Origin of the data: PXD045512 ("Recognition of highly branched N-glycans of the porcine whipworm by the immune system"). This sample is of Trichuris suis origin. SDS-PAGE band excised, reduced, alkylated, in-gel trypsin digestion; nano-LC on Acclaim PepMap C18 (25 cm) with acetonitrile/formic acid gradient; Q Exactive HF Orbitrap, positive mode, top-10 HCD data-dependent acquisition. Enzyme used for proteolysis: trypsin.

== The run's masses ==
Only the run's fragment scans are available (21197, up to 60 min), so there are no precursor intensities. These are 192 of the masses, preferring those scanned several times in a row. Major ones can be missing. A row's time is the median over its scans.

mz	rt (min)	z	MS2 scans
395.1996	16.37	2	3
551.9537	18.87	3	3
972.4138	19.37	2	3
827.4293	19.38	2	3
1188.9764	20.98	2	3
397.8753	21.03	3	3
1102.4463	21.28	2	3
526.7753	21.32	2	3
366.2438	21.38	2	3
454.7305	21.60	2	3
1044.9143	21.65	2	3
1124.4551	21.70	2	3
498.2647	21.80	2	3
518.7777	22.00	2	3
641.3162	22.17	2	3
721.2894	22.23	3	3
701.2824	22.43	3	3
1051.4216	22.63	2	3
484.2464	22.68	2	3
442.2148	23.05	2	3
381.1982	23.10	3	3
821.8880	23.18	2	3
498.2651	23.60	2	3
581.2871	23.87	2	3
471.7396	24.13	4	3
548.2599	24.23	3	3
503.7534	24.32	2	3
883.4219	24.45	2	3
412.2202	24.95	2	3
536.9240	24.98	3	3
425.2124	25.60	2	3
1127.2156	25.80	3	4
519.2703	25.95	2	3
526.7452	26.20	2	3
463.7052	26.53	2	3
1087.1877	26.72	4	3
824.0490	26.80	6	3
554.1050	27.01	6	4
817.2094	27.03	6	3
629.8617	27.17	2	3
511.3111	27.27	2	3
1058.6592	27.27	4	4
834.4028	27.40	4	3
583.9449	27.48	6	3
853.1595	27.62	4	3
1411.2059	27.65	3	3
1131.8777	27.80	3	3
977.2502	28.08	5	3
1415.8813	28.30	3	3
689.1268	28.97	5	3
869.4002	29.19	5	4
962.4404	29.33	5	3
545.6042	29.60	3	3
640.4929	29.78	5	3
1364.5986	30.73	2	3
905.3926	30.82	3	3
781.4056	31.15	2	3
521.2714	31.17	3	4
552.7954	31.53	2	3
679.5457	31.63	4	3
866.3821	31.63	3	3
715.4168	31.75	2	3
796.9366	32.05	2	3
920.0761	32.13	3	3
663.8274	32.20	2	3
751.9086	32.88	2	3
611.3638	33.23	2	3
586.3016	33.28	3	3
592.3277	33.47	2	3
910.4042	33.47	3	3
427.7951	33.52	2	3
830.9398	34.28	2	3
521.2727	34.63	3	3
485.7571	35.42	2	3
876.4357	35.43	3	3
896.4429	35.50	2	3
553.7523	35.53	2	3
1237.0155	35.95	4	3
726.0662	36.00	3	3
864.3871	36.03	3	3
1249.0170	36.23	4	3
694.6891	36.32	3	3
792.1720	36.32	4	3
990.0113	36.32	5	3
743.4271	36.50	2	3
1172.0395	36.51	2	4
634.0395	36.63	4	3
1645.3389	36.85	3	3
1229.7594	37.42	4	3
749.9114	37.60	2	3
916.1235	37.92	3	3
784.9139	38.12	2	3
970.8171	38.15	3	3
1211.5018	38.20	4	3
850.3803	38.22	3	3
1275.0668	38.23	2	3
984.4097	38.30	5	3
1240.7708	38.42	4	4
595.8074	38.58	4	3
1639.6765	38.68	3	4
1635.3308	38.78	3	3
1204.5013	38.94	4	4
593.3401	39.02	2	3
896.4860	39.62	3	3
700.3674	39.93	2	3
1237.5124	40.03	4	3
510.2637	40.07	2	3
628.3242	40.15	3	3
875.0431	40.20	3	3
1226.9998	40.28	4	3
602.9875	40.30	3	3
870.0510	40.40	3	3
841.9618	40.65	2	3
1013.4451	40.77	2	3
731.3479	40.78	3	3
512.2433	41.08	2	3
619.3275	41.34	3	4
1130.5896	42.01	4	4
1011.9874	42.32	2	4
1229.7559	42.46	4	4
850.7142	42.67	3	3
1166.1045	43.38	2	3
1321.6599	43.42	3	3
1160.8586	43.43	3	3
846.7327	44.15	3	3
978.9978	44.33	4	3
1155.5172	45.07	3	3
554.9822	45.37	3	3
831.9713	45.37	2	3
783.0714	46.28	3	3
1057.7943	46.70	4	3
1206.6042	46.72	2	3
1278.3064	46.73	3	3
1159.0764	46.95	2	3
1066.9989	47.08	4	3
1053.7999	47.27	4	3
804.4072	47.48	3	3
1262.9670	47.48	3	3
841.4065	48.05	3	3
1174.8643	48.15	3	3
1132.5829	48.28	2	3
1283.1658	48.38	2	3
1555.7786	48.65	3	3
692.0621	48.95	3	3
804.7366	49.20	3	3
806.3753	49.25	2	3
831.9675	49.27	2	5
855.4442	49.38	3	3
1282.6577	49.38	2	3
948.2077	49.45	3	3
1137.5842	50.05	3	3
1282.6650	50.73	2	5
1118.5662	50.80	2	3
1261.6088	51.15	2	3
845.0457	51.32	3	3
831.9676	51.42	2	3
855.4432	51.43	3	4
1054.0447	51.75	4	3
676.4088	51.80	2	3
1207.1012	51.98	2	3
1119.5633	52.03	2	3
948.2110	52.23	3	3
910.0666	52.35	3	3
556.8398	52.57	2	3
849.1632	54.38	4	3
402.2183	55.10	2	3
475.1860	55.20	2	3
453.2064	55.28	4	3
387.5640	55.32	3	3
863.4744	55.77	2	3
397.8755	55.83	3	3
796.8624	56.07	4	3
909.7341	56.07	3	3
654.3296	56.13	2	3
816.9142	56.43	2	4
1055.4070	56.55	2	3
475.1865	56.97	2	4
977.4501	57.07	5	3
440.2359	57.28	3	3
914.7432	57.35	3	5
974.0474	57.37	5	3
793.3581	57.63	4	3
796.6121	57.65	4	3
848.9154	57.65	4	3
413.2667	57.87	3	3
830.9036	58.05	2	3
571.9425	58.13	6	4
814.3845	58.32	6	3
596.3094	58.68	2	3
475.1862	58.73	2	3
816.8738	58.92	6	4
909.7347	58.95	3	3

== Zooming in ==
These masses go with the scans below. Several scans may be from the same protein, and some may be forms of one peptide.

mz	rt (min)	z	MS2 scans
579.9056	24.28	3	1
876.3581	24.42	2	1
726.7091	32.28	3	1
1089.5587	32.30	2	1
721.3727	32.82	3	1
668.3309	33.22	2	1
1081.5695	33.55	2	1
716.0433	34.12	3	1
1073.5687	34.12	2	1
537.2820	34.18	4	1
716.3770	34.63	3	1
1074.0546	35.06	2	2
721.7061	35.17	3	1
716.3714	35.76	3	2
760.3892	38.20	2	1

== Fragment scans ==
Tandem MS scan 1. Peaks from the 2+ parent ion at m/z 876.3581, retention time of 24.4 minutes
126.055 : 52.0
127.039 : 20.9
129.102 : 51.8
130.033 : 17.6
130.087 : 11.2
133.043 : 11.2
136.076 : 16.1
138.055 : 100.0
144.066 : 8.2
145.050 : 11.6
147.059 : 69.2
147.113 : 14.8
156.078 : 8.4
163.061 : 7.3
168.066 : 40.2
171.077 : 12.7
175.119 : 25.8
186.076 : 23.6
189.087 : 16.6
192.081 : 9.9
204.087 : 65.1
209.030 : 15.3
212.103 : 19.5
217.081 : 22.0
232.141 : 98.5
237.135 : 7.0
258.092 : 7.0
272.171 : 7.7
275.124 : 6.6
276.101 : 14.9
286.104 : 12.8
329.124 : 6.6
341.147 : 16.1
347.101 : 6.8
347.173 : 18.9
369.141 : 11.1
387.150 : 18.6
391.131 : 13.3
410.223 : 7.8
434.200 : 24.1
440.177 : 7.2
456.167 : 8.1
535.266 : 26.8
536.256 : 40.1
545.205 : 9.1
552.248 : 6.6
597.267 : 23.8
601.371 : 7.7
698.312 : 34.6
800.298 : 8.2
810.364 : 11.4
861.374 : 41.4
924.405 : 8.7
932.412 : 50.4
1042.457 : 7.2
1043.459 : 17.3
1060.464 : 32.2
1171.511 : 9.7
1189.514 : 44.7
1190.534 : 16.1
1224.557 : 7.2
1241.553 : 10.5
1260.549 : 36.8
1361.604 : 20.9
Assignments: 232.141 (y2); 932.412 (y8); 1189.514 (y10); 861.374 (y7); 1260.549 (y11); 698.312 (y6); 1060.464 (y9); 175.119 (y1); 434.200 (y4); 597.267 (y5); 217.081 (b2); 1361.604 (y12); 189.087 (a2); 136.076 (imm Y); 391.131 (b3); 1171.511 (y10-H2O); 545.205 (b5-H2O); 1042.457 (y9-H2O)
Peptide candidates:
1. SEC(+71.04)TAEQAYTYSDGR [highly likely]
Source protein: Malic enzyme (M514_03287, A0A085NL52)

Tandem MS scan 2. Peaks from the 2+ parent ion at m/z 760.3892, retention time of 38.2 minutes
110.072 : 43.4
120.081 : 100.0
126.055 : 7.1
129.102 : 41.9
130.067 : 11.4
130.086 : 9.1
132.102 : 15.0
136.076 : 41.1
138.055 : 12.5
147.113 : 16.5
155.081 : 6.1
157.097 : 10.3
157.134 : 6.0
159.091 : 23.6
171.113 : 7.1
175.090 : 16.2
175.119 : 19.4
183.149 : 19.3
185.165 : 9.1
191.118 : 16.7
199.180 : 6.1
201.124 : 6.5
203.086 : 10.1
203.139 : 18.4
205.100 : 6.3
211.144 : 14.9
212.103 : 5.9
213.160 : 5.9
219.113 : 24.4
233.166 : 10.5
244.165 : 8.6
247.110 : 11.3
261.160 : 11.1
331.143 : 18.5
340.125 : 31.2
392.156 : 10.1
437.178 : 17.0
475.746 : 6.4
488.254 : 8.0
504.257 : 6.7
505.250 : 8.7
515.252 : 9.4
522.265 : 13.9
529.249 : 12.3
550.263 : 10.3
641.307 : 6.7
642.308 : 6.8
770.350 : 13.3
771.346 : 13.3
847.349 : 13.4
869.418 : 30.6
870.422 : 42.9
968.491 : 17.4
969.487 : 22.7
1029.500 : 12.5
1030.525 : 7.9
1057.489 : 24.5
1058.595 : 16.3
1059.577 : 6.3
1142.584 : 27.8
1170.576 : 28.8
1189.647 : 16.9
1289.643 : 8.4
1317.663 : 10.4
Assignments: 120.081 (imm F); 1170.576 (b10); 1142.584 (a10); 1057.489 (b9); 331.143 (b3); 203.139 (y2); 1189.647 (y10); 1058.595 (y9); 175.090 (a2); 132.102 (y1); 847.349 (b7); 1029.500 (a9); 529.249 (b9^2); 1317.663 (b11); 203.086 (b2); 1289.643 (a11)
Peptide candidates:
1. MAQMNDRPIIFAL [almost certain]
Source protein: Malic enzyme (M514_03287, A0A085NL52)

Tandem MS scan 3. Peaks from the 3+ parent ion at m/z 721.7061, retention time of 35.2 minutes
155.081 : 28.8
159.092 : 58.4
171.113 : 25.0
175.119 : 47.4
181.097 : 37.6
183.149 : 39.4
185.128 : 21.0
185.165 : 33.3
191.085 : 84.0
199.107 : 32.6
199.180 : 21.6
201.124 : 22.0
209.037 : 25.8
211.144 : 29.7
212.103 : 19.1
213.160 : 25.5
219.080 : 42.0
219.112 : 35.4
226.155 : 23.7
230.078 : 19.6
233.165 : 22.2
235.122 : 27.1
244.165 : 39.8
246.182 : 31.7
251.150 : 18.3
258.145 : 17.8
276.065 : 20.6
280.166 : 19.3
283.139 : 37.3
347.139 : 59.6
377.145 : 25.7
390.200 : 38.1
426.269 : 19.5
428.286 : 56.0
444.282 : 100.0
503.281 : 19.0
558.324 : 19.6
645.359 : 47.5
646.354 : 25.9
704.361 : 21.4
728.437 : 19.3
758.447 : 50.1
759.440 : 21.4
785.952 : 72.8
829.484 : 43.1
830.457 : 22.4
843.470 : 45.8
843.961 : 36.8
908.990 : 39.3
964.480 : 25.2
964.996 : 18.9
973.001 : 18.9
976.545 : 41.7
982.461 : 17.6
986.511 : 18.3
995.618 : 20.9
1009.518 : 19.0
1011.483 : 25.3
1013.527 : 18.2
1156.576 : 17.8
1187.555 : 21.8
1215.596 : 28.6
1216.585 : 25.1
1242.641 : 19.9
Assignments: 444.282 (y4); 191.085 (a2); 785.952 (y14^2); 347.139 (b3); 758.447 (y7); 645.359 (y6); 843.470 (y15^2); 829.484 (y8); 219.080 (b2); 976.545 (y9); 908.990 (y16^2); 283.139 (b3-CH4SO); 246.182 (y2); 155.081 (b2-CH4SO); 1187.555 (b10); 558.324 (y5); 426.269 (y4-H2O); 728.437 (y13^2)
Peptide candidates:
1. M(+15.99)AQMN(+0.98)DRPIIFALSNPTVK [almost certain]
Source protein: Malic enzyme (M514_03287, A0A085NL52)

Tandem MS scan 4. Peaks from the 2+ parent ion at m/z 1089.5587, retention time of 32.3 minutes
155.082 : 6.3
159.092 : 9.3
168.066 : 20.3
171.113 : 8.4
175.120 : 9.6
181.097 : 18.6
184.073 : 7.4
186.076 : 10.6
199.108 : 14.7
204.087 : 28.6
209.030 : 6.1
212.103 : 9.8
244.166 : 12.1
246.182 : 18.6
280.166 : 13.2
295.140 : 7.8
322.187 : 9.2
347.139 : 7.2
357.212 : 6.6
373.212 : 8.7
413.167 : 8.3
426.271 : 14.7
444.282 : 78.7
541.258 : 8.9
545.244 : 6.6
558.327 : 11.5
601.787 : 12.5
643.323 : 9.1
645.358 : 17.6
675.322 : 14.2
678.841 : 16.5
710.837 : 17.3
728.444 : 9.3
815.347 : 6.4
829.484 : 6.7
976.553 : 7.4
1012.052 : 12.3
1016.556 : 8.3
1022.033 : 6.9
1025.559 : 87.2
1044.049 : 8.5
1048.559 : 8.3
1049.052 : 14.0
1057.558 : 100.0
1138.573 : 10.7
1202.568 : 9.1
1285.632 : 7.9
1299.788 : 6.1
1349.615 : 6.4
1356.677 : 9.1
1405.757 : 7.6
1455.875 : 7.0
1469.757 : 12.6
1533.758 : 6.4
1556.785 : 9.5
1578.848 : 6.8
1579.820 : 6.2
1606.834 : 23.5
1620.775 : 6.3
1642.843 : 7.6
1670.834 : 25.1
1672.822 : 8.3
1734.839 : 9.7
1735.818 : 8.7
Relative to scan 3, the neutral mass is about 15.01 Da heavier. Recurring here: that scan's b3, y2, y4, y5, y6, y8, y9 and y13^2. Moved by the same mass: that scan's b10 to 1202.568.
Assignments: 1057.558 (precursor-CH4SO^2); 444.282 (y4); 1670.834 (b15-CH4SO); 246.182 (y2); 645.358 (y6); 710.837 (b12^2); 426.271 (y4-H2O); 675.322 (b11^2); 1469.757 (b13-CH4SO); 601.787 (b10^2); 558.327 (y5); 1138.573 (b10-CH4SO); 1734.839 (b15); 1556.785 (b14-CH4SO); 728.444 (y13^2); 1202.568 (b10); 1356.677 (b12-CH4SO); 1285.632 (b11-CH4SO); 976.553 (y9); 347.139 (b3); 1455.875 (y13); 829.484 (y8); 545.244 (b9^2); 815.347 (b7-CH4SO); 1533.758 (b13); 155.082 (b2-CH4SO); 1620.775 (b14); 1299.788 (y12)
Peptide candidates:
1. M(+15.99)AQM(+15.99)NDRPIIFALSNPTVK [almost certain]
Source protein: Malic enzyme (M514_03287, A0A085NL52)

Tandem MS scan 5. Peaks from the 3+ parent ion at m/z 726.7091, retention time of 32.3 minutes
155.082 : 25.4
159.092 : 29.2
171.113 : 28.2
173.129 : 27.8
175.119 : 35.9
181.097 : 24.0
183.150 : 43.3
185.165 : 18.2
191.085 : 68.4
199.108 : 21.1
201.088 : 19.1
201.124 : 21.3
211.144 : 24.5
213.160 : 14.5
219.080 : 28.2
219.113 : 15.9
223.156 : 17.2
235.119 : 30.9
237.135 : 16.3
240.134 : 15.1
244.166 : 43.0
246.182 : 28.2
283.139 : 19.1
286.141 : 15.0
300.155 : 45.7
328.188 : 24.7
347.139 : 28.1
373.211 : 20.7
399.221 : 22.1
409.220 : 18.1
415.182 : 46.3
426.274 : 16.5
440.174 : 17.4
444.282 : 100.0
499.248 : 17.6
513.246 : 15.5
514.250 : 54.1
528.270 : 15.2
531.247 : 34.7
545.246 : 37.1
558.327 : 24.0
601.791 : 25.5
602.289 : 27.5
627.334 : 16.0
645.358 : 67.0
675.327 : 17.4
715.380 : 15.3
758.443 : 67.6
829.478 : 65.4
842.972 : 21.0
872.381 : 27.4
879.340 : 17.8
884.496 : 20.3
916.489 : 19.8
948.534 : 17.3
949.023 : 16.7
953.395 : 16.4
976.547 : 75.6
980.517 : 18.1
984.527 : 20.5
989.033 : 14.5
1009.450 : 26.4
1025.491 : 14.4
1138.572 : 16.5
Same neutral mass as scan 4, in a different charge state and at about the same time. Recurring here: scan 4's b10^2, b11^2, y2, y4, y5, y6, y8 and y9.
Assignments: 444.282 (y4); 976.547 (y9); 191.085 (a2); 758.443 (y7); 645.358 (y6); 829.478 (y8); 183.150 (PI-CO internal); 545.246 (b9^2); 219.080 (b2); 171.113 (PT-CO internal); 246.182 (y2); 347.139 (b3); 173.129 (LS-CO internal); 602.289 (b10^2 iso1); 601.791 (b10^2); 155.082 (b2-CH4SO); 211.144 (PI internal); 181.097 (PT-H2O internal); 558.327 (y5); 201.124 (LS internal); 199.108 (PT internal); 842.972 (y15^2); 884.496 (y16-CH4SO^2); 916.489 (y16^2); 283.139 (b3-CH4SO); 980.517 (y17^2); 879.340 (b7); 440.174 (b7^2); 675.327 (b11^2); 426.274 (y4-H2O); 1138.572 (b10-CH4SO); 219.113 (FA internal); 1025.491 (b9-CH4SO)
Peptide candidates:
1. M(+15.99)AQM(+15.99)NDRPIIFALSNPTVK [almost certain]
Source protein: Malic enzyme (M514_03287, A0A085NL52)

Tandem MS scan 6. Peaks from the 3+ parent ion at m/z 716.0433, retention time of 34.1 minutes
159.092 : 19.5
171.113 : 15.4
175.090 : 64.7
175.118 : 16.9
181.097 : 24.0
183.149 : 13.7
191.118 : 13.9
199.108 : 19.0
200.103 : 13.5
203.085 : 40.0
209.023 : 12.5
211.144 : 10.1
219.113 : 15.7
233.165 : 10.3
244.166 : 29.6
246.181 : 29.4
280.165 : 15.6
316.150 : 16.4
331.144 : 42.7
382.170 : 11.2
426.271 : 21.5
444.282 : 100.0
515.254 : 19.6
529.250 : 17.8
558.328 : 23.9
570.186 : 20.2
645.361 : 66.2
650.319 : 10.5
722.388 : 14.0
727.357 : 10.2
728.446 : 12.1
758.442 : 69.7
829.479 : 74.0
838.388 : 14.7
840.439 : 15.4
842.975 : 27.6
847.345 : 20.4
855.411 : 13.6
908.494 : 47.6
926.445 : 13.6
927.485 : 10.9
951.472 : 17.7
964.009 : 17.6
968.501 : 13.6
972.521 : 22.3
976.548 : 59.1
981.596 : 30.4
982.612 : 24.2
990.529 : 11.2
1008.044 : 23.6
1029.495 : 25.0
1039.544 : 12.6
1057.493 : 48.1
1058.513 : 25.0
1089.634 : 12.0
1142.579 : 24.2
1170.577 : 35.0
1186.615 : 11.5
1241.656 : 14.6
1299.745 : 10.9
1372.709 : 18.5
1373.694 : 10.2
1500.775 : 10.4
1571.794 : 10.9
Relative to scan 4, the neutral mass is about 31.99 Da lighter. Recurring here: that scan's y2, y4, y5, y6, y8 and y9. Shifted by that mass, divided by the ion's charge: that scan's b9^2 to 529.250, b10 to 1170.577.
Assignments: 444.282 (y4); 829.479 (y8); 758.442 (y7); 645.361 (y6); 175.090 (a2); 976.548 (y9); 1057.493 (b9); 908.494 (y16^2); 331.144 (b3); 203.085 (b2); 1170.577 (b10); 246.181 (y2); 842.975 (y15^2); 1029.495 (a9); 1142.579 (a10); 181.097 (PT-H2O internal); 558.328 (y5); 1008.044 (y18^2); 972.521 (y17^2); 426.271 (y4-H2O); 199.108 (PT internal); 529.250 (b9^2); 964.009 (y17-NH3^2); 219.113 (FA internal); 171.113 (PT-CO internal); 191.118 (FA-CO internal); 183.149 (PI-CO internal); 200.103 (AQ internal); 1089.634 (y10); 650.319 (b11-H2O^2); 211.144 (PI internal)
Peptide candidates:
1. MAQMNDRPIIFALSNPTVK [almost certain]
Source protein: Malic enzyme (M514_03287, A0A085NL52)

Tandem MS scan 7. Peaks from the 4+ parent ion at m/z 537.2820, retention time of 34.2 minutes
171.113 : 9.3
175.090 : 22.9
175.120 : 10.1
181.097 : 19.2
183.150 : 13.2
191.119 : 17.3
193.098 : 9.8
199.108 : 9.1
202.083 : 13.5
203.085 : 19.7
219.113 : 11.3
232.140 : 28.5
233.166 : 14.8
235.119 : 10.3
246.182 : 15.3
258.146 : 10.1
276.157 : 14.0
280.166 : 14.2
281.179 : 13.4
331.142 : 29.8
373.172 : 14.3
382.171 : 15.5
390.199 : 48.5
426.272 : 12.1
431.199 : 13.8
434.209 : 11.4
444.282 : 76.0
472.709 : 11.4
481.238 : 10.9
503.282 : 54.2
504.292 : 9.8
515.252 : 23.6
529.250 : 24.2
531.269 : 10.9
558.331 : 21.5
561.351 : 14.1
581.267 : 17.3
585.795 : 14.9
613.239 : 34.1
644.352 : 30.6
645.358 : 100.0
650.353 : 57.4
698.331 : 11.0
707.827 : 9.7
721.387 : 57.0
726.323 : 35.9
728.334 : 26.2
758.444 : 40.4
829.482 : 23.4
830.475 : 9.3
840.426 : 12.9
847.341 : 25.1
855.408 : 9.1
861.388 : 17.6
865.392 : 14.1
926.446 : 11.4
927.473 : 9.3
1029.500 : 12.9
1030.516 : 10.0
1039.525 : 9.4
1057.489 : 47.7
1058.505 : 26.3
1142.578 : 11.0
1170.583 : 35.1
The same neutral mass as scan 6, in a different charge state and at about the same time. The peaks in common include that scan's b9^2, b10, y2, y4, y5, y6, y7 and y8.
Assignments: 645.358 (y6); 444.282 (y4); 1057.489 (b9); 758.444 (y7); 1170.583 (b10); 331.142 (b3); 847.341 (b7); 529.250 (b9^2); 829.482 (y8); 175.090 (a2); 558.331 (y5); 203.085 (b2); 246.182 (y2); 585.795 (b10^2); 1029.500 (a9); 426.272 (y4-H2O); 472.709 (b8^2); 1142.578 (a10)
Peptide candidates:
1. MAQMNDRPIIFALSNPTVK [almost certain]
Source protein: Malic enzyme (M514_03287, A0A085NL52)

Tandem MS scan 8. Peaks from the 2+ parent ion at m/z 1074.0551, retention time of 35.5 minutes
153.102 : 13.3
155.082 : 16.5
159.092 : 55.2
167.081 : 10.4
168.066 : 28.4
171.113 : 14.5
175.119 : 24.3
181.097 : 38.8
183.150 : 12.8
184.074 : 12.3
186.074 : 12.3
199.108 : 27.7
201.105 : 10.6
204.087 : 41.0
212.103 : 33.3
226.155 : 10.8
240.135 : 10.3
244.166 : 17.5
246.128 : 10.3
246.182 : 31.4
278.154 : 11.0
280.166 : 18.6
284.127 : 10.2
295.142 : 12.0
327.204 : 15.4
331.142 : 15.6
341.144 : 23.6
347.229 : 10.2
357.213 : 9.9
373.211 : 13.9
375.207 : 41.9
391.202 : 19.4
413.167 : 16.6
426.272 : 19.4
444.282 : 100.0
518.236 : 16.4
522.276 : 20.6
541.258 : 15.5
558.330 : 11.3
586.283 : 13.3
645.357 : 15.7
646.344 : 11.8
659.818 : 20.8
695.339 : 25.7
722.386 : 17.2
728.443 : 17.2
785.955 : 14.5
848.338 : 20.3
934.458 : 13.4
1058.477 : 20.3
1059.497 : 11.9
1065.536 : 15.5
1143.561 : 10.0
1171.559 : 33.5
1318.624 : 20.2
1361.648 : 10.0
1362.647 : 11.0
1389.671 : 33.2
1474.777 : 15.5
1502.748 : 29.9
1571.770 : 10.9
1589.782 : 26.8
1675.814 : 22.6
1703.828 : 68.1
Relative to scan 6, this peptide measures about 0.99 Da heavier. Recurring here: scan 6's b3, y2, y4, y5 and y6. Shifted by that mass: scan 6's b9 to 1058.477, b10 to 1171.559.
Assignments: 444.282 (y4); 1703.828 (b15); 181.097 (PT-H2O internal); 1171.559 (b10); 212.103 (NP internal); 1389.671 (b12); 246.182 (y2); 1502.748 (b13); 199.108 (PT internal); 1589.782 (b14); 695.339 (b12^2); 659.818 (b11^2); 848.338 (b7); 1058.477 (b9); 1318.624 (b11); 426.272 (y4-H2O); 728.443 (y13^2); 645.357 (y6); 331.142 (b3); 1065.536 (precursor-NH3^2); 171.113 (PT-CO internal); 785.955 (y14^2); 586.283 (b10^2); 558.330 (y5); 1571.770 (b14-H2O); 347.229 (y3); 1143.561 (a10)
Peptide candidates:
1. MAQMN(+0.98)DRPIIFALSNPTVK [highly likely]
Source protein: Malic enzyme (M514_03287, A0A085NL52)

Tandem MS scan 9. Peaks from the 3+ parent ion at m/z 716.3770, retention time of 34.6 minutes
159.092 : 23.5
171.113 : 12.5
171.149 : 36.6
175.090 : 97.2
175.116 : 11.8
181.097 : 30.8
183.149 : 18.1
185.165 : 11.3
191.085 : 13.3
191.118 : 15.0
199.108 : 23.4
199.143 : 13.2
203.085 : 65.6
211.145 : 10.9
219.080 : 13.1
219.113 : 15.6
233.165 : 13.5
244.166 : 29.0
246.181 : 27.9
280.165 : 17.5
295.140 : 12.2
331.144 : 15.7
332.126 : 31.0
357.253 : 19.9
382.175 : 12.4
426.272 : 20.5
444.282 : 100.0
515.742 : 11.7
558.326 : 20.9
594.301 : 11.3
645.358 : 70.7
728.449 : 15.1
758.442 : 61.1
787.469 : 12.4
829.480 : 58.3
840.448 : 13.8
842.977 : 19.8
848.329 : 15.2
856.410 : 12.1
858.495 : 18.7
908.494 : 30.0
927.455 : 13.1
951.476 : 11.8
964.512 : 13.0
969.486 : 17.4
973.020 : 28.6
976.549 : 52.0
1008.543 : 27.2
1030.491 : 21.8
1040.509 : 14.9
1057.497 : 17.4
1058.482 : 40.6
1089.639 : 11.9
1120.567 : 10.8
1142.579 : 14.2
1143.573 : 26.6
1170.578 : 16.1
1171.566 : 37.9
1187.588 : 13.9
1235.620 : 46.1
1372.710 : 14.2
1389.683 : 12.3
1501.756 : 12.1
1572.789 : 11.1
The same neutral mass as scan 8, in a different charge state. A modification may sit on another residue here, which would move the fragments between the two sites. Shared peaks include that scan's b9, b10, b12, y2, y4, y5, y6 and y13^2.
Assignments: 444.282 (y4); 175.090 (a2); 645.358 (y6); 203.085 (b2); 758.442 (y7); 829.480 (y8); 976.549 (y9); 1058.482 (b9); 1171.566 (b10); 332.126 (b3); 181.097 (PT-H2O internal); 908.494 (y16^2); 973.020 (y17^2); 246.181 (y2); 1008.543 (y18^2); 1143.573 (a10); 199.108 (PT internal); 1030.491 (a9); 558.326 (y5); 426.272 (y4-H2O); 842.977 (y15^2); 183.149 (PI-CO internal); 219.113 (FA internal); 848.329 (b7); 728.449 (y13^2); 191.118 (FA-CO internal); 964.512 (y17-NH3^2); 171.113 (PT-CO internal); 1389.683 (b12); 1089.639 (y10); 951.476 (b17^2); 211.145 (PI internal)
Peptide candidates:
1. MAQ(+0.98)MNDRPIIFALSNPTVK [highly likely]
2. MAQMNDRPIIFALSNPTVK selected as M+1 [less likely]
Source protein: Malic enzyme (M514_03287, A0A085NL52)

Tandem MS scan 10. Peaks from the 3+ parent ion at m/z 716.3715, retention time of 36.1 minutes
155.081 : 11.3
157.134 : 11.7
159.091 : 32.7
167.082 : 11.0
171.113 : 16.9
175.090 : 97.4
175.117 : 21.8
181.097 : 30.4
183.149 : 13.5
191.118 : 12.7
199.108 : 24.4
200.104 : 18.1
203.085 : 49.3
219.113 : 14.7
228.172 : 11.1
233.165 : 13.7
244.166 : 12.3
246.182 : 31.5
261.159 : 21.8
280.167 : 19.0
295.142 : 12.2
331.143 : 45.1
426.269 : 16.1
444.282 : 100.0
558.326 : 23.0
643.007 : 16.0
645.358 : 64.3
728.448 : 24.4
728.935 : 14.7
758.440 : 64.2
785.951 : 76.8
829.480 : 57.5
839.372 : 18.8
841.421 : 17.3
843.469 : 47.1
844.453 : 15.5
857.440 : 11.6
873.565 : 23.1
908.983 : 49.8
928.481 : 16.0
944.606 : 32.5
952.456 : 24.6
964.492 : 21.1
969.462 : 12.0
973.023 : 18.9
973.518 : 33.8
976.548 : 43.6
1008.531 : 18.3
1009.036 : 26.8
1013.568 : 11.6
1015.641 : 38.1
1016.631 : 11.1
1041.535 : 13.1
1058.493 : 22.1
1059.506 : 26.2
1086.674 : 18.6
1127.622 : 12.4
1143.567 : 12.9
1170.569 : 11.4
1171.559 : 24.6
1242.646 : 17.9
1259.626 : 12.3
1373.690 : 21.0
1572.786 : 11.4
The same neutral mass as scan 8, in a different charge state. Recurring here: scan 8's b9, b10, y2, y4, y5, y6, y13^2 and y14^2.
Assignments: 444.282 (y4); 175.090 (a2); 785.951 (y14^2); 645.358 (y6); 758.440 (y7); 829.480 (y8); 908.983 (y16^2); 203.085 (b2); 843.469 (y15^2); 331.143 (b3); 976.548 (y9); 973.518 (y17^2 iso1); 246.182 (y2); 181.097 (PT-H2O internal); 1009.036 (y18^2 iso1); 1171.559 (b10); 199.108 (PT internal); 728.448 (y13^2); 558.326 (y5); 1058.493 (b9); 261.159 (IF internal); 964.492 (y17-NH3^2); 973.023 (y17^2); 1008.531 (y18^2); 200.104 (AQ internal); 171.113 (PT-CO internal); 426.269 (y4-H2O); 219.113 (FA internal); 233.165 (IF-CO internal); 1143.567 (a10); 191.118 (FA-CO internal); 228.172 (y2-H2O)
Peptide candidates:
1. MAQMN(+0.98)DRPIIFALSNPTVK [almost certain]
Source protein: Malic enzyme (M514_03287, A0A085NL52)

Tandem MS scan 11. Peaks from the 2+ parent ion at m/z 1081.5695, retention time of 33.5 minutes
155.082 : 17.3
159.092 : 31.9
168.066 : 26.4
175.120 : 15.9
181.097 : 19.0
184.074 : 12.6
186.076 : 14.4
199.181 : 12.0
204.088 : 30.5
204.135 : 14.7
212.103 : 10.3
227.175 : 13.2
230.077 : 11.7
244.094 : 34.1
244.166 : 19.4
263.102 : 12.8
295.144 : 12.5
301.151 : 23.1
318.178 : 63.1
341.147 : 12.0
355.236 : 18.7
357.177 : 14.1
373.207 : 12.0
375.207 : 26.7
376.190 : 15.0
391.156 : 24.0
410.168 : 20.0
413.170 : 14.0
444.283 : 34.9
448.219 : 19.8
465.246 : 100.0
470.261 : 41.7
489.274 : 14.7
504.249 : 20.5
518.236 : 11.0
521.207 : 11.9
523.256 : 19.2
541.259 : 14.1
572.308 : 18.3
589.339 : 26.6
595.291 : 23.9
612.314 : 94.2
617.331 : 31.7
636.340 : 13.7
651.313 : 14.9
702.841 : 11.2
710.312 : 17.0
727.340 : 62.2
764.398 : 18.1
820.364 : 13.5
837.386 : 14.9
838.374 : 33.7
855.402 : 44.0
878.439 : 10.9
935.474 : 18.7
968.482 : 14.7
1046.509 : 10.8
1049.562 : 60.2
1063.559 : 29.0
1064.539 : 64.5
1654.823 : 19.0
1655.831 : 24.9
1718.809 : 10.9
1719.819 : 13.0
Assignments: 1049.562 (precursor-CH4SO^2); 444.283 (y4); 155.082 (b2-CH4SO); 1719.819 (b15 iso1); 702.841 (b12^2); 1718.809 (b15)
Peptide candidates:
1. M(+15.99)AQMNDRPIIFALSNPTVK [less likely]
2. MAQM(+15.99)NDRPIIFALSNPTVK [less likely]
3. TMGTIVVVGC(+57.02)LFSYFGVRR [less likely]
Source protein: Malic enzyme (M514_03287, A0A085NL52), if the peptide is right

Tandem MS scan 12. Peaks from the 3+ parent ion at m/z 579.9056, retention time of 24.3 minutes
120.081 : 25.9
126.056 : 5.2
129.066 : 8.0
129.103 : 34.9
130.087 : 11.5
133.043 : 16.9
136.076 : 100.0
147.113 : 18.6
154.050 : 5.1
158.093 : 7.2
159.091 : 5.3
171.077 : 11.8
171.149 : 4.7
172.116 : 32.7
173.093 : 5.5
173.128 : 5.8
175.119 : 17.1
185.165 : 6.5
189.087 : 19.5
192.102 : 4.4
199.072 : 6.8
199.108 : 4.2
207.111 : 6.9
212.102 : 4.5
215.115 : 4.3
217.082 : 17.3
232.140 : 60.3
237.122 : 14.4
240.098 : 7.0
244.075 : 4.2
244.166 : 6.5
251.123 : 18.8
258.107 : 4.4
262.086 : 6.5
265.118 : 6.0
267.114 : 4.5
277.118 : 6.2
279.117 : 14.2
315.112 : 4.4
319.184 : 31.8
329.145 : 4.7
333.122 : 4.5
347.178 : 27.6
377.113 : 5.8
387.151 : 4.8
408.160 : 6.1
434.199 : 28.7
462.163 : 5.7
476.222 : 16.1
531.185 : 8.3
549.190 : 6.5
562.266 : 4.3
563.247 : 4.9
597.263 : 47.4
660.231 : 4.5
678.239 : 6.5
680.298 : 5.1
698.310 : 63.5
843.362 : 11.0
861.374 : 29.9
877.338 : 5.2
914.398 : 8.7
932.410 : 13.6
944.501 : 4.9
Compared with scan 1, this peptide measures about 14.01 Da lighter. Recurring here: that scan's b2, y1, y2, y4, y5, y6, y7 and y8.
Assignments: 136.076 (imm Y); 698.310 (y6); 232.140 (y2); 597.263 (y5); 861.374 (y7); 434.199 (y4); 189.087 (a2); 217.082 (b2); 175.119 (y1); 133.043 (imm C(cam)); 237.122 (YT-CO internal); 932.410 (y8); 843.362 (y7-H2O); 914.398 (y8-H2O); 531.185 (b5-H2O); 158.093 (y1-NH3); 240.098 (EQ-H2O internal); 199.072 (b2-H2O); 678.239 (b6); 262.086 (C(+57.02)T internal); 265.118 (YT internal); 377.113 (b3); 462.163 (EC(+57.02)TA internal); 173.093 (TA internal); 877.338 (b8); 680.298 (y6-H2O); 329.145 (AEQ internal); 660.231 (b6-H2O); 333.122 (C(+57.02)TA internal); 315.112 (C(+57.02)TA-H2O internal); 258.107 (EQ internal); 215.115 (y2-NH3); 244.075 (C(+57.02)T-H2O internal)
Peptide candidates:
1. SEC(+57.02)TAEQAYTYSDGR [almost certain]
Source protein: Malic enzyme (M514_03287, A0A085NL52)

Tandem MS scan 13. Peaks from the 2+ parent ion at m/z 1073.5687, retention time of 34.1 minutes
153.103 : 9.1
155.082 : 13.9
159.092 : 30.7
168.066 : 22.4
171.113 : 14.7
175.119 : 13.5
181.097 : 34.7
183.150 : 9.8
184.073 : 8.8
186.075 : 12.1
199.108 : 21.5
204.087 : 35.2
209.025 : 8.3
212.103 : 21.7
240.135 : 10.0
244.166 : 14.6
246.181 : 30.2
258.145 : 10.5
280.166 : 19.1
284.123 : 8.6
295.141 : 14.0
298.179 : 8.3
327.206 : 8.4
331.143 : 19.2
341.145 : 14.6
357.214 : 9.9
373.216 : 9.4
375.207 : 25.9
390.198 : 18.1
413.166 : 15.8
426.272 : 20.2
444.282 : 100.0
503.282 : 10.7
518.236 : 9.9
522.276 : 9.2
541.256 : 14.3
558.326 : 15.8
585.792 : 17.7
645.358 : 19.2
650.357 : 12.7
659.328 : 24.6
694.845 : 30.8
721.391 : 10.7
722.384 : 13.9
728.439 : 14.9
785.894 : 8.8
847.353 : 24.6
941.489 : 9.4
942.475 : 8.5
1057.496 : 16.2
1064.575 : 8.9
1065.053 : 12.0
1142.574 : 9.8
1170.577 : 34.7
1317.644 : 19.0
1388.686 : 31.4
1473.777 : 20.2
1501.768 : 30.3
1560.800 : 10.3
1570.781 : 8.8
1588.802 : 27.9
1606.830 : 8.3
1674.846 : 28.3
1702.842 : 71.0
The same neutral mass as scan 6, at another charge and at about the same time. The peaks in common include scan 6's b3, b9, b10, y2, y4, y5 and y6.
Assignments: 444.282 (y4); 1702.842 (b15); 1170.577 (b10); 181.097 (PT-H2O internal); 1388.686 (b12); 694.845 (b12^2); 1501.768 (b13); 246.181 (y2); 1674.846 (a15); 1588.802 (b14); 847.353 (b7); 659.328 (b11^2); 212.103 (NP internal); 199.108 (PT internal); 1473.777 (a13); 426.272 (y4-H2O); 331.143 (b3); 645.358 (y6); 280.166 (PTV-H2O internal); 1317.644 (b11); 585.792 (b10^2); 1057.496 (b9); 558.326 (y5); 728.439 (y13^2); 171.113 (PT-CO internal); 1065.053 (precursor-NH3^2); 1560.800 (a14); 785.894 (b14-H2O^2); 1570.781 (b14-H2O); 298.179 (PTV internal)
Peptide candidates:
1. MAQMNDRPIIFALSNPTVK [highly likely]
Source protein: Malic enzyme (M514_03287, A0A085NL52)

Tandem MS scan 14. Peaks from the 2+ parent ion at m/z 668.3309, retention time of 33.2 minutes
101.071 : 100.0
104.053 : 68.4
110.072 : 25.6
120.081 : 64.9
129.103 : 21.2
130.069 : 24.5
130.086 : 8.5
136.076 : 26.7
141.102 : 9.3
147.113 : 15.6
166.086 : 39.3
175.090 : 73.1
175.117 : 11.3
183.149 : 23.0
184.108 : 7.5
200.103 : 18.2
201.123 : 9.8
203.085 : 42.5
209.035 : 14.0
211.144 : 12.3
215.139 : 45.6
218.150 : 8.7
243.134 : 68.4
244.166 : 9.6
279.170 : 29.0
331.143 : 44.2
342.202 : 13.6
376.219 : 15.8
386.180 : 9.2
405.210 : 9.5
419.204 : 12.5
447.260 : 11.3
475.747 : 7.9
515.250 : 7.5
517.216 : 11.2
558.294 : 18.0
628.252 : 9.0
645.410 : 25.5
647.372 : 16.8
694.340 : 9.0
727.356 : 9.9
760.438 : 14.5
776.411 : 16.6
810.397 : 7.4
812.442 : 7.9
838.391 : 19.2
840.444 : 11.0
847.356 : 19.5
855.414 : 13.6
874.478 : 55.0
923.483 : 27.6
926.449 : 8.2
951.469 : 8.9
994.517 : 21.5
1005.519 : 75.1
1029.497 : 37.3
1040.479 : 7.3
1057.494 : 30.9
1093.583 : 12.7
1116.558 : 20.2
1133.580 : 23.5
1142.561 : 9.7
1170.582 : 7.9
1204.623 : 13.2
Compared with scan 2, this peptide measures about 184.12 Da lighter. Recurring here: scan 2's b2, b3, b7, b9 and b10. Shifted by that mass: that scan's y9 to 874.478 (y7 here), y10 to 1005.519 (y8 here).
Assignments: 101.071 (imm Q); 1005.519 (y8); 175.090 (a2); 104.053 (imm M); 120.081 (imm F); 874.478 (y7); 331.143 (b3); 203.085 (b2); 166.086 (y1); 1029.497 (a9); 1057.494 (b9); 279.170 (y2); 645.410 (y5); 1133.580 (y9); 183.149 (PI-CO internal); 1116.558 (y9-NH3); 847.356 (b7); 200.103 (AQ internal); 760.438 (y6); 1204.623 (y10); 211.144 (PI internal); 517.216 (MNDR internal); 386.180 (NDR internal); 1170.582 (b10)
Peptide candidates:
1. MAQMNDRPIIF [almost certain]
Source protein: Malic enzyme (M514_03287, A0A085NL52)

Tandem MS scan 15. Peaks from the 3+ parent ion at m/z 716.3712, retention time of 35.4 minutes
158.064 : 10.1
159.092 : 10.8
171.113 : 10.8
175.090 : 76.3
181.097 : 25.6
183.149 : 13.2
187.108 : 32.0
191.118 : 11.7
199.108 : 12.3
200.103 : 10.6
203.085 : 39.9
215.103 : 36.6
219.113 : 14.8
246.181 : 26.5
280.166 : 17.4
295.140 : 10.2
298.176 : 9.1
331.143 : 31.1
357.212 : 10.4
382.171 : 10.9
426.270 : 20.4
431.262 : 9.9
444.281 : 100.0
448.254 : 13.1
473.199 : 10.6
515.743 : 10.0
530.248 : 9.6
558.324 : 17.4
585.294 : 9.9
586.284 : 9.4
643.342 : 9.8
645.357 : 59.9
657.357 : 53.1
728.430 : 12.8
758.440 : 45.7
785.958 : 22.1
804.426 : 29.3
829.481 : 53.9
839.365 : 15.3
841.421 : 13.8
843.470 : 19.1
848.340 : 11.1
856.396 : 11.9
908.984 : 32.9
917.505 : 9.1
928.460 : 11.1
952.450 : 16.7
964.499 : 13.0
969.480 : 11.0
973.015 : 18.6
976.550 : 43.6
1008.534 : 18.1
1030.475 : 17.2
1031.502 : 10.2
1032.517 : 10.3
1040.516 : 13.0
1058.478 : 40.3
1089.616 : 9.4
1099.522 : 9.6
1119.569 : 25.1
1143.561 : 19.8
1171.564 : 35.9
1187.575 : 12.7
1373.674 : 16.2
The same precursor as scan 10. The peaks in common include scan 10's y7, y8, y9, y14^2, y15^2, y16^2, y17^2 and y18^2.
Assignments: 444.281 (y4); 175.090 (a2); 645.357 (y6); 829.481 (y8); 758.440 (y7); 976.550 (y9); 1058.478 (b9); 203.085 (b2); 1171.564 (b10); 908.984 (y16^2); 331.143 (b3); 246.181 (y2); 181.097 (PT-H2O internal); 785.958 (y14^2); 426.270 (y4-H2O); 1143.561 (a10); 843.470 (y15^2); 973.015 (y17^2); 1008.534 (y18^2); 558.324 (y5); 280.166 (PTV-H2O internal); 1030.475 (a9); 219.113 (FA internal); 964.499 (y17-NH3^2); 199.108 (PT internal); 191.118 (FA-CO internal); 848.340 (b7); 171.113 (PT-CO internal); 200.103 (AQ internal); 473.199 (b8^2); 586.284 (b10^2); 298.176 (PTV internal)
Peptide candidates:
1. MAQMN(+0.98)DRPIIFALSNPTVK [almost certain]
Source protein: Malic enzyme (M514_03287, A0A085NL52)

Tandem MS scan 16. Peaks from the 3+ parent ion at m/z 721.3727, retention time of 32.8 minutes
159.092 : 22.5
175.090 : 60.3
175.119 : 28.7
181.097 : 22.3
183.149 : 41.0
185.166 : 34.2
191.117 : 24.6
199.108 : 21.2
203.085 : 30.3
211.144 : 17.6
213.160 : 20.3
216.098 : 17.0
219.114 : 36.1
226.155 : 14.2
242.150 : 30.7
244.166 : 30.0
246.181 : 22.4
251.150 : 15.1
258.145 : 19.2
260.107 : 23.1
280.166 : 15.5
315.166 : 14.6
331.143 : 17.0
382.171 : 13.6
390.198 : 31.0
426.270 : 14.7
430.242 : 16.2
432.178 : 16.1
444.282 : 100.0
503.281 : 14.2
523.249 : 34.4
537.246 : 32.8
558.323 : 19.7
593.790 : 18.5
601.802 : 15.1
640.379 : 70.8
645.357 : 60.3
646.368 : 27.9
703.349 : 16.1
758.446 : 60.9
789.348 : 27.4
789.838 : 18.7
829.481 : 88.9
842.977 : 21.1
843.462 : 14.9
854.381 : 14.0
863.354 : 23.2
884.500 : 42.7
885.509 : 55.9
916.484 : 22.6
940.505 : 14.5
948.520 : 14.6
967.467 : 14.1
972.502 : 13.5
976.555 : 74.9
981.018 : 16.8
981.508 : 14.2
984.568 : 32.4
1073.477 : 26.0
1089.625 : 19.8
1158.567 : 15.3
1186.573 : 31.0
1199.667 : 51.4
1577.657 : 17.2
Relative to scan 4, this peptide measures about 16.01 Da lighter. The peaks in common include that scan's y2, y4, y5, y6, y8 and y9. Moved by the same mass, divided by the ion's charge: that scan's b9^2 to 537.246, b10 to 1186.573, b10^2 to 593.790.
Assignments: 444.282 (y4); 829.481 (y8); 976.555 (y9); 758.446 (y7); 175.090 (a2); 645.357 (y6); 183.149 (PI-CO internal); 219.114 (FA internal); 537.246 (b9^2); 1186.573 (b10); 203.085 (b2); 1073.477 (b9); 191.117 (FA-CO internal); 863.354 (b7); 916.484 (y16^2); 246.181 (y2); 181.097 (PT-H2O internal); 199.108 (PT internal); 842.977 (y15^2); 1089.625 (y10); 558.323 (y5); 593.790 (b10^2); 211.144 (PI internal); 331.143 (b3); 432.178 (b7^2); 426.270 (y4-H2O); 315.166 (LSN internal)
Peptide candidates:
1. MAQM(+15.99)NDRPIIFALSNPTVK [almost certain]
Source protein: Malic enzyme (M514_03287, A0A085NL52)

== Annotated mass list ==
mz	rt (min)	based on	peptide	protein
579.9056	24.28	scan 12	SEC(+57.02)TAEQAYTYSDGR	Malic enzyme (A0A085NL52)
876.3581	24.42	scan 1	SEC(+71.04)TAEQAYTYSDGR	Malic enzyme (A0A085NL52)
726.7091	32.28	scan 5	M(+15.99)AQM(+15.99)NDRPIIFALSNPTVK	Malic enzyme (A0A085NL52)
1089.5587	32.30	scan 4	M(+15.99)AQM(+15.99)NDRPIIFALSNPTVK	Malic enzyme (A0A085NL52)
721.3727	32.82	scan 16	MAQM(+15.99)NDRPIIFALSNPTVK	Malic enzyme (A0A085NL52)
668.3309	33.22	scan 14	MAQMNDRPIIF	Malic enzyme (A0A085NL52)
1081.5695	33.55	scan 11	M(+15.99)AQMNDRPIIFALSNPTVK (only a guess)	Malic enzyme (A0A085NL52), if the peptide is right
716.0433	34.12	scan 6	MAQMNDRPIIFALSNPTVK	Malic enzyme (A0A085NL52)
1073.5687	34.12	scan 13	MAQMNDRPIIFALSNPTVK	Malic enzyme (A0A085NL52)
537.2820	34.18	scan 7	MAQMNDRPIIFALSNPTVK	Malic enzyme (A0A085NL52)
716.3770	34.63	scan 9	MAQ(+0.98)MNDRPIIFALSNPTVK	Malic enzyme (A0A085NL52)
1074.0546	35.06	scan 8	MAQMN(+0.98)DRPIIFALSNPTVK	Malic enzyme (A0A085NL52)
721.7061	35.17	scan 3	M(+15.99)AQMN(+0.98)DRPIIFALSNPTVK	Malic enzyme (A0A085NL52)
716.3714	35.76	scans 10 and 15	MAQMN(+0.98)DRPIIFALSNPTVK	Malic enzyme (A0A085NL52)
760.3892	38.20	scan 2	MAQMNDRPIIFAL	Malic enzyme (A0A085NL52)

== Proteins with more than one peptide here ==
- Scans 1, 2, 3, 4, 5, 6, 7, 8, 9, 10, 12, 13, 14, 15 and 16: 4 peptides of Malic enzyme (M514_03287, A0A085NL52). These scans cover residues 423-456 of its 591 residues. Scan 11 may belong here too.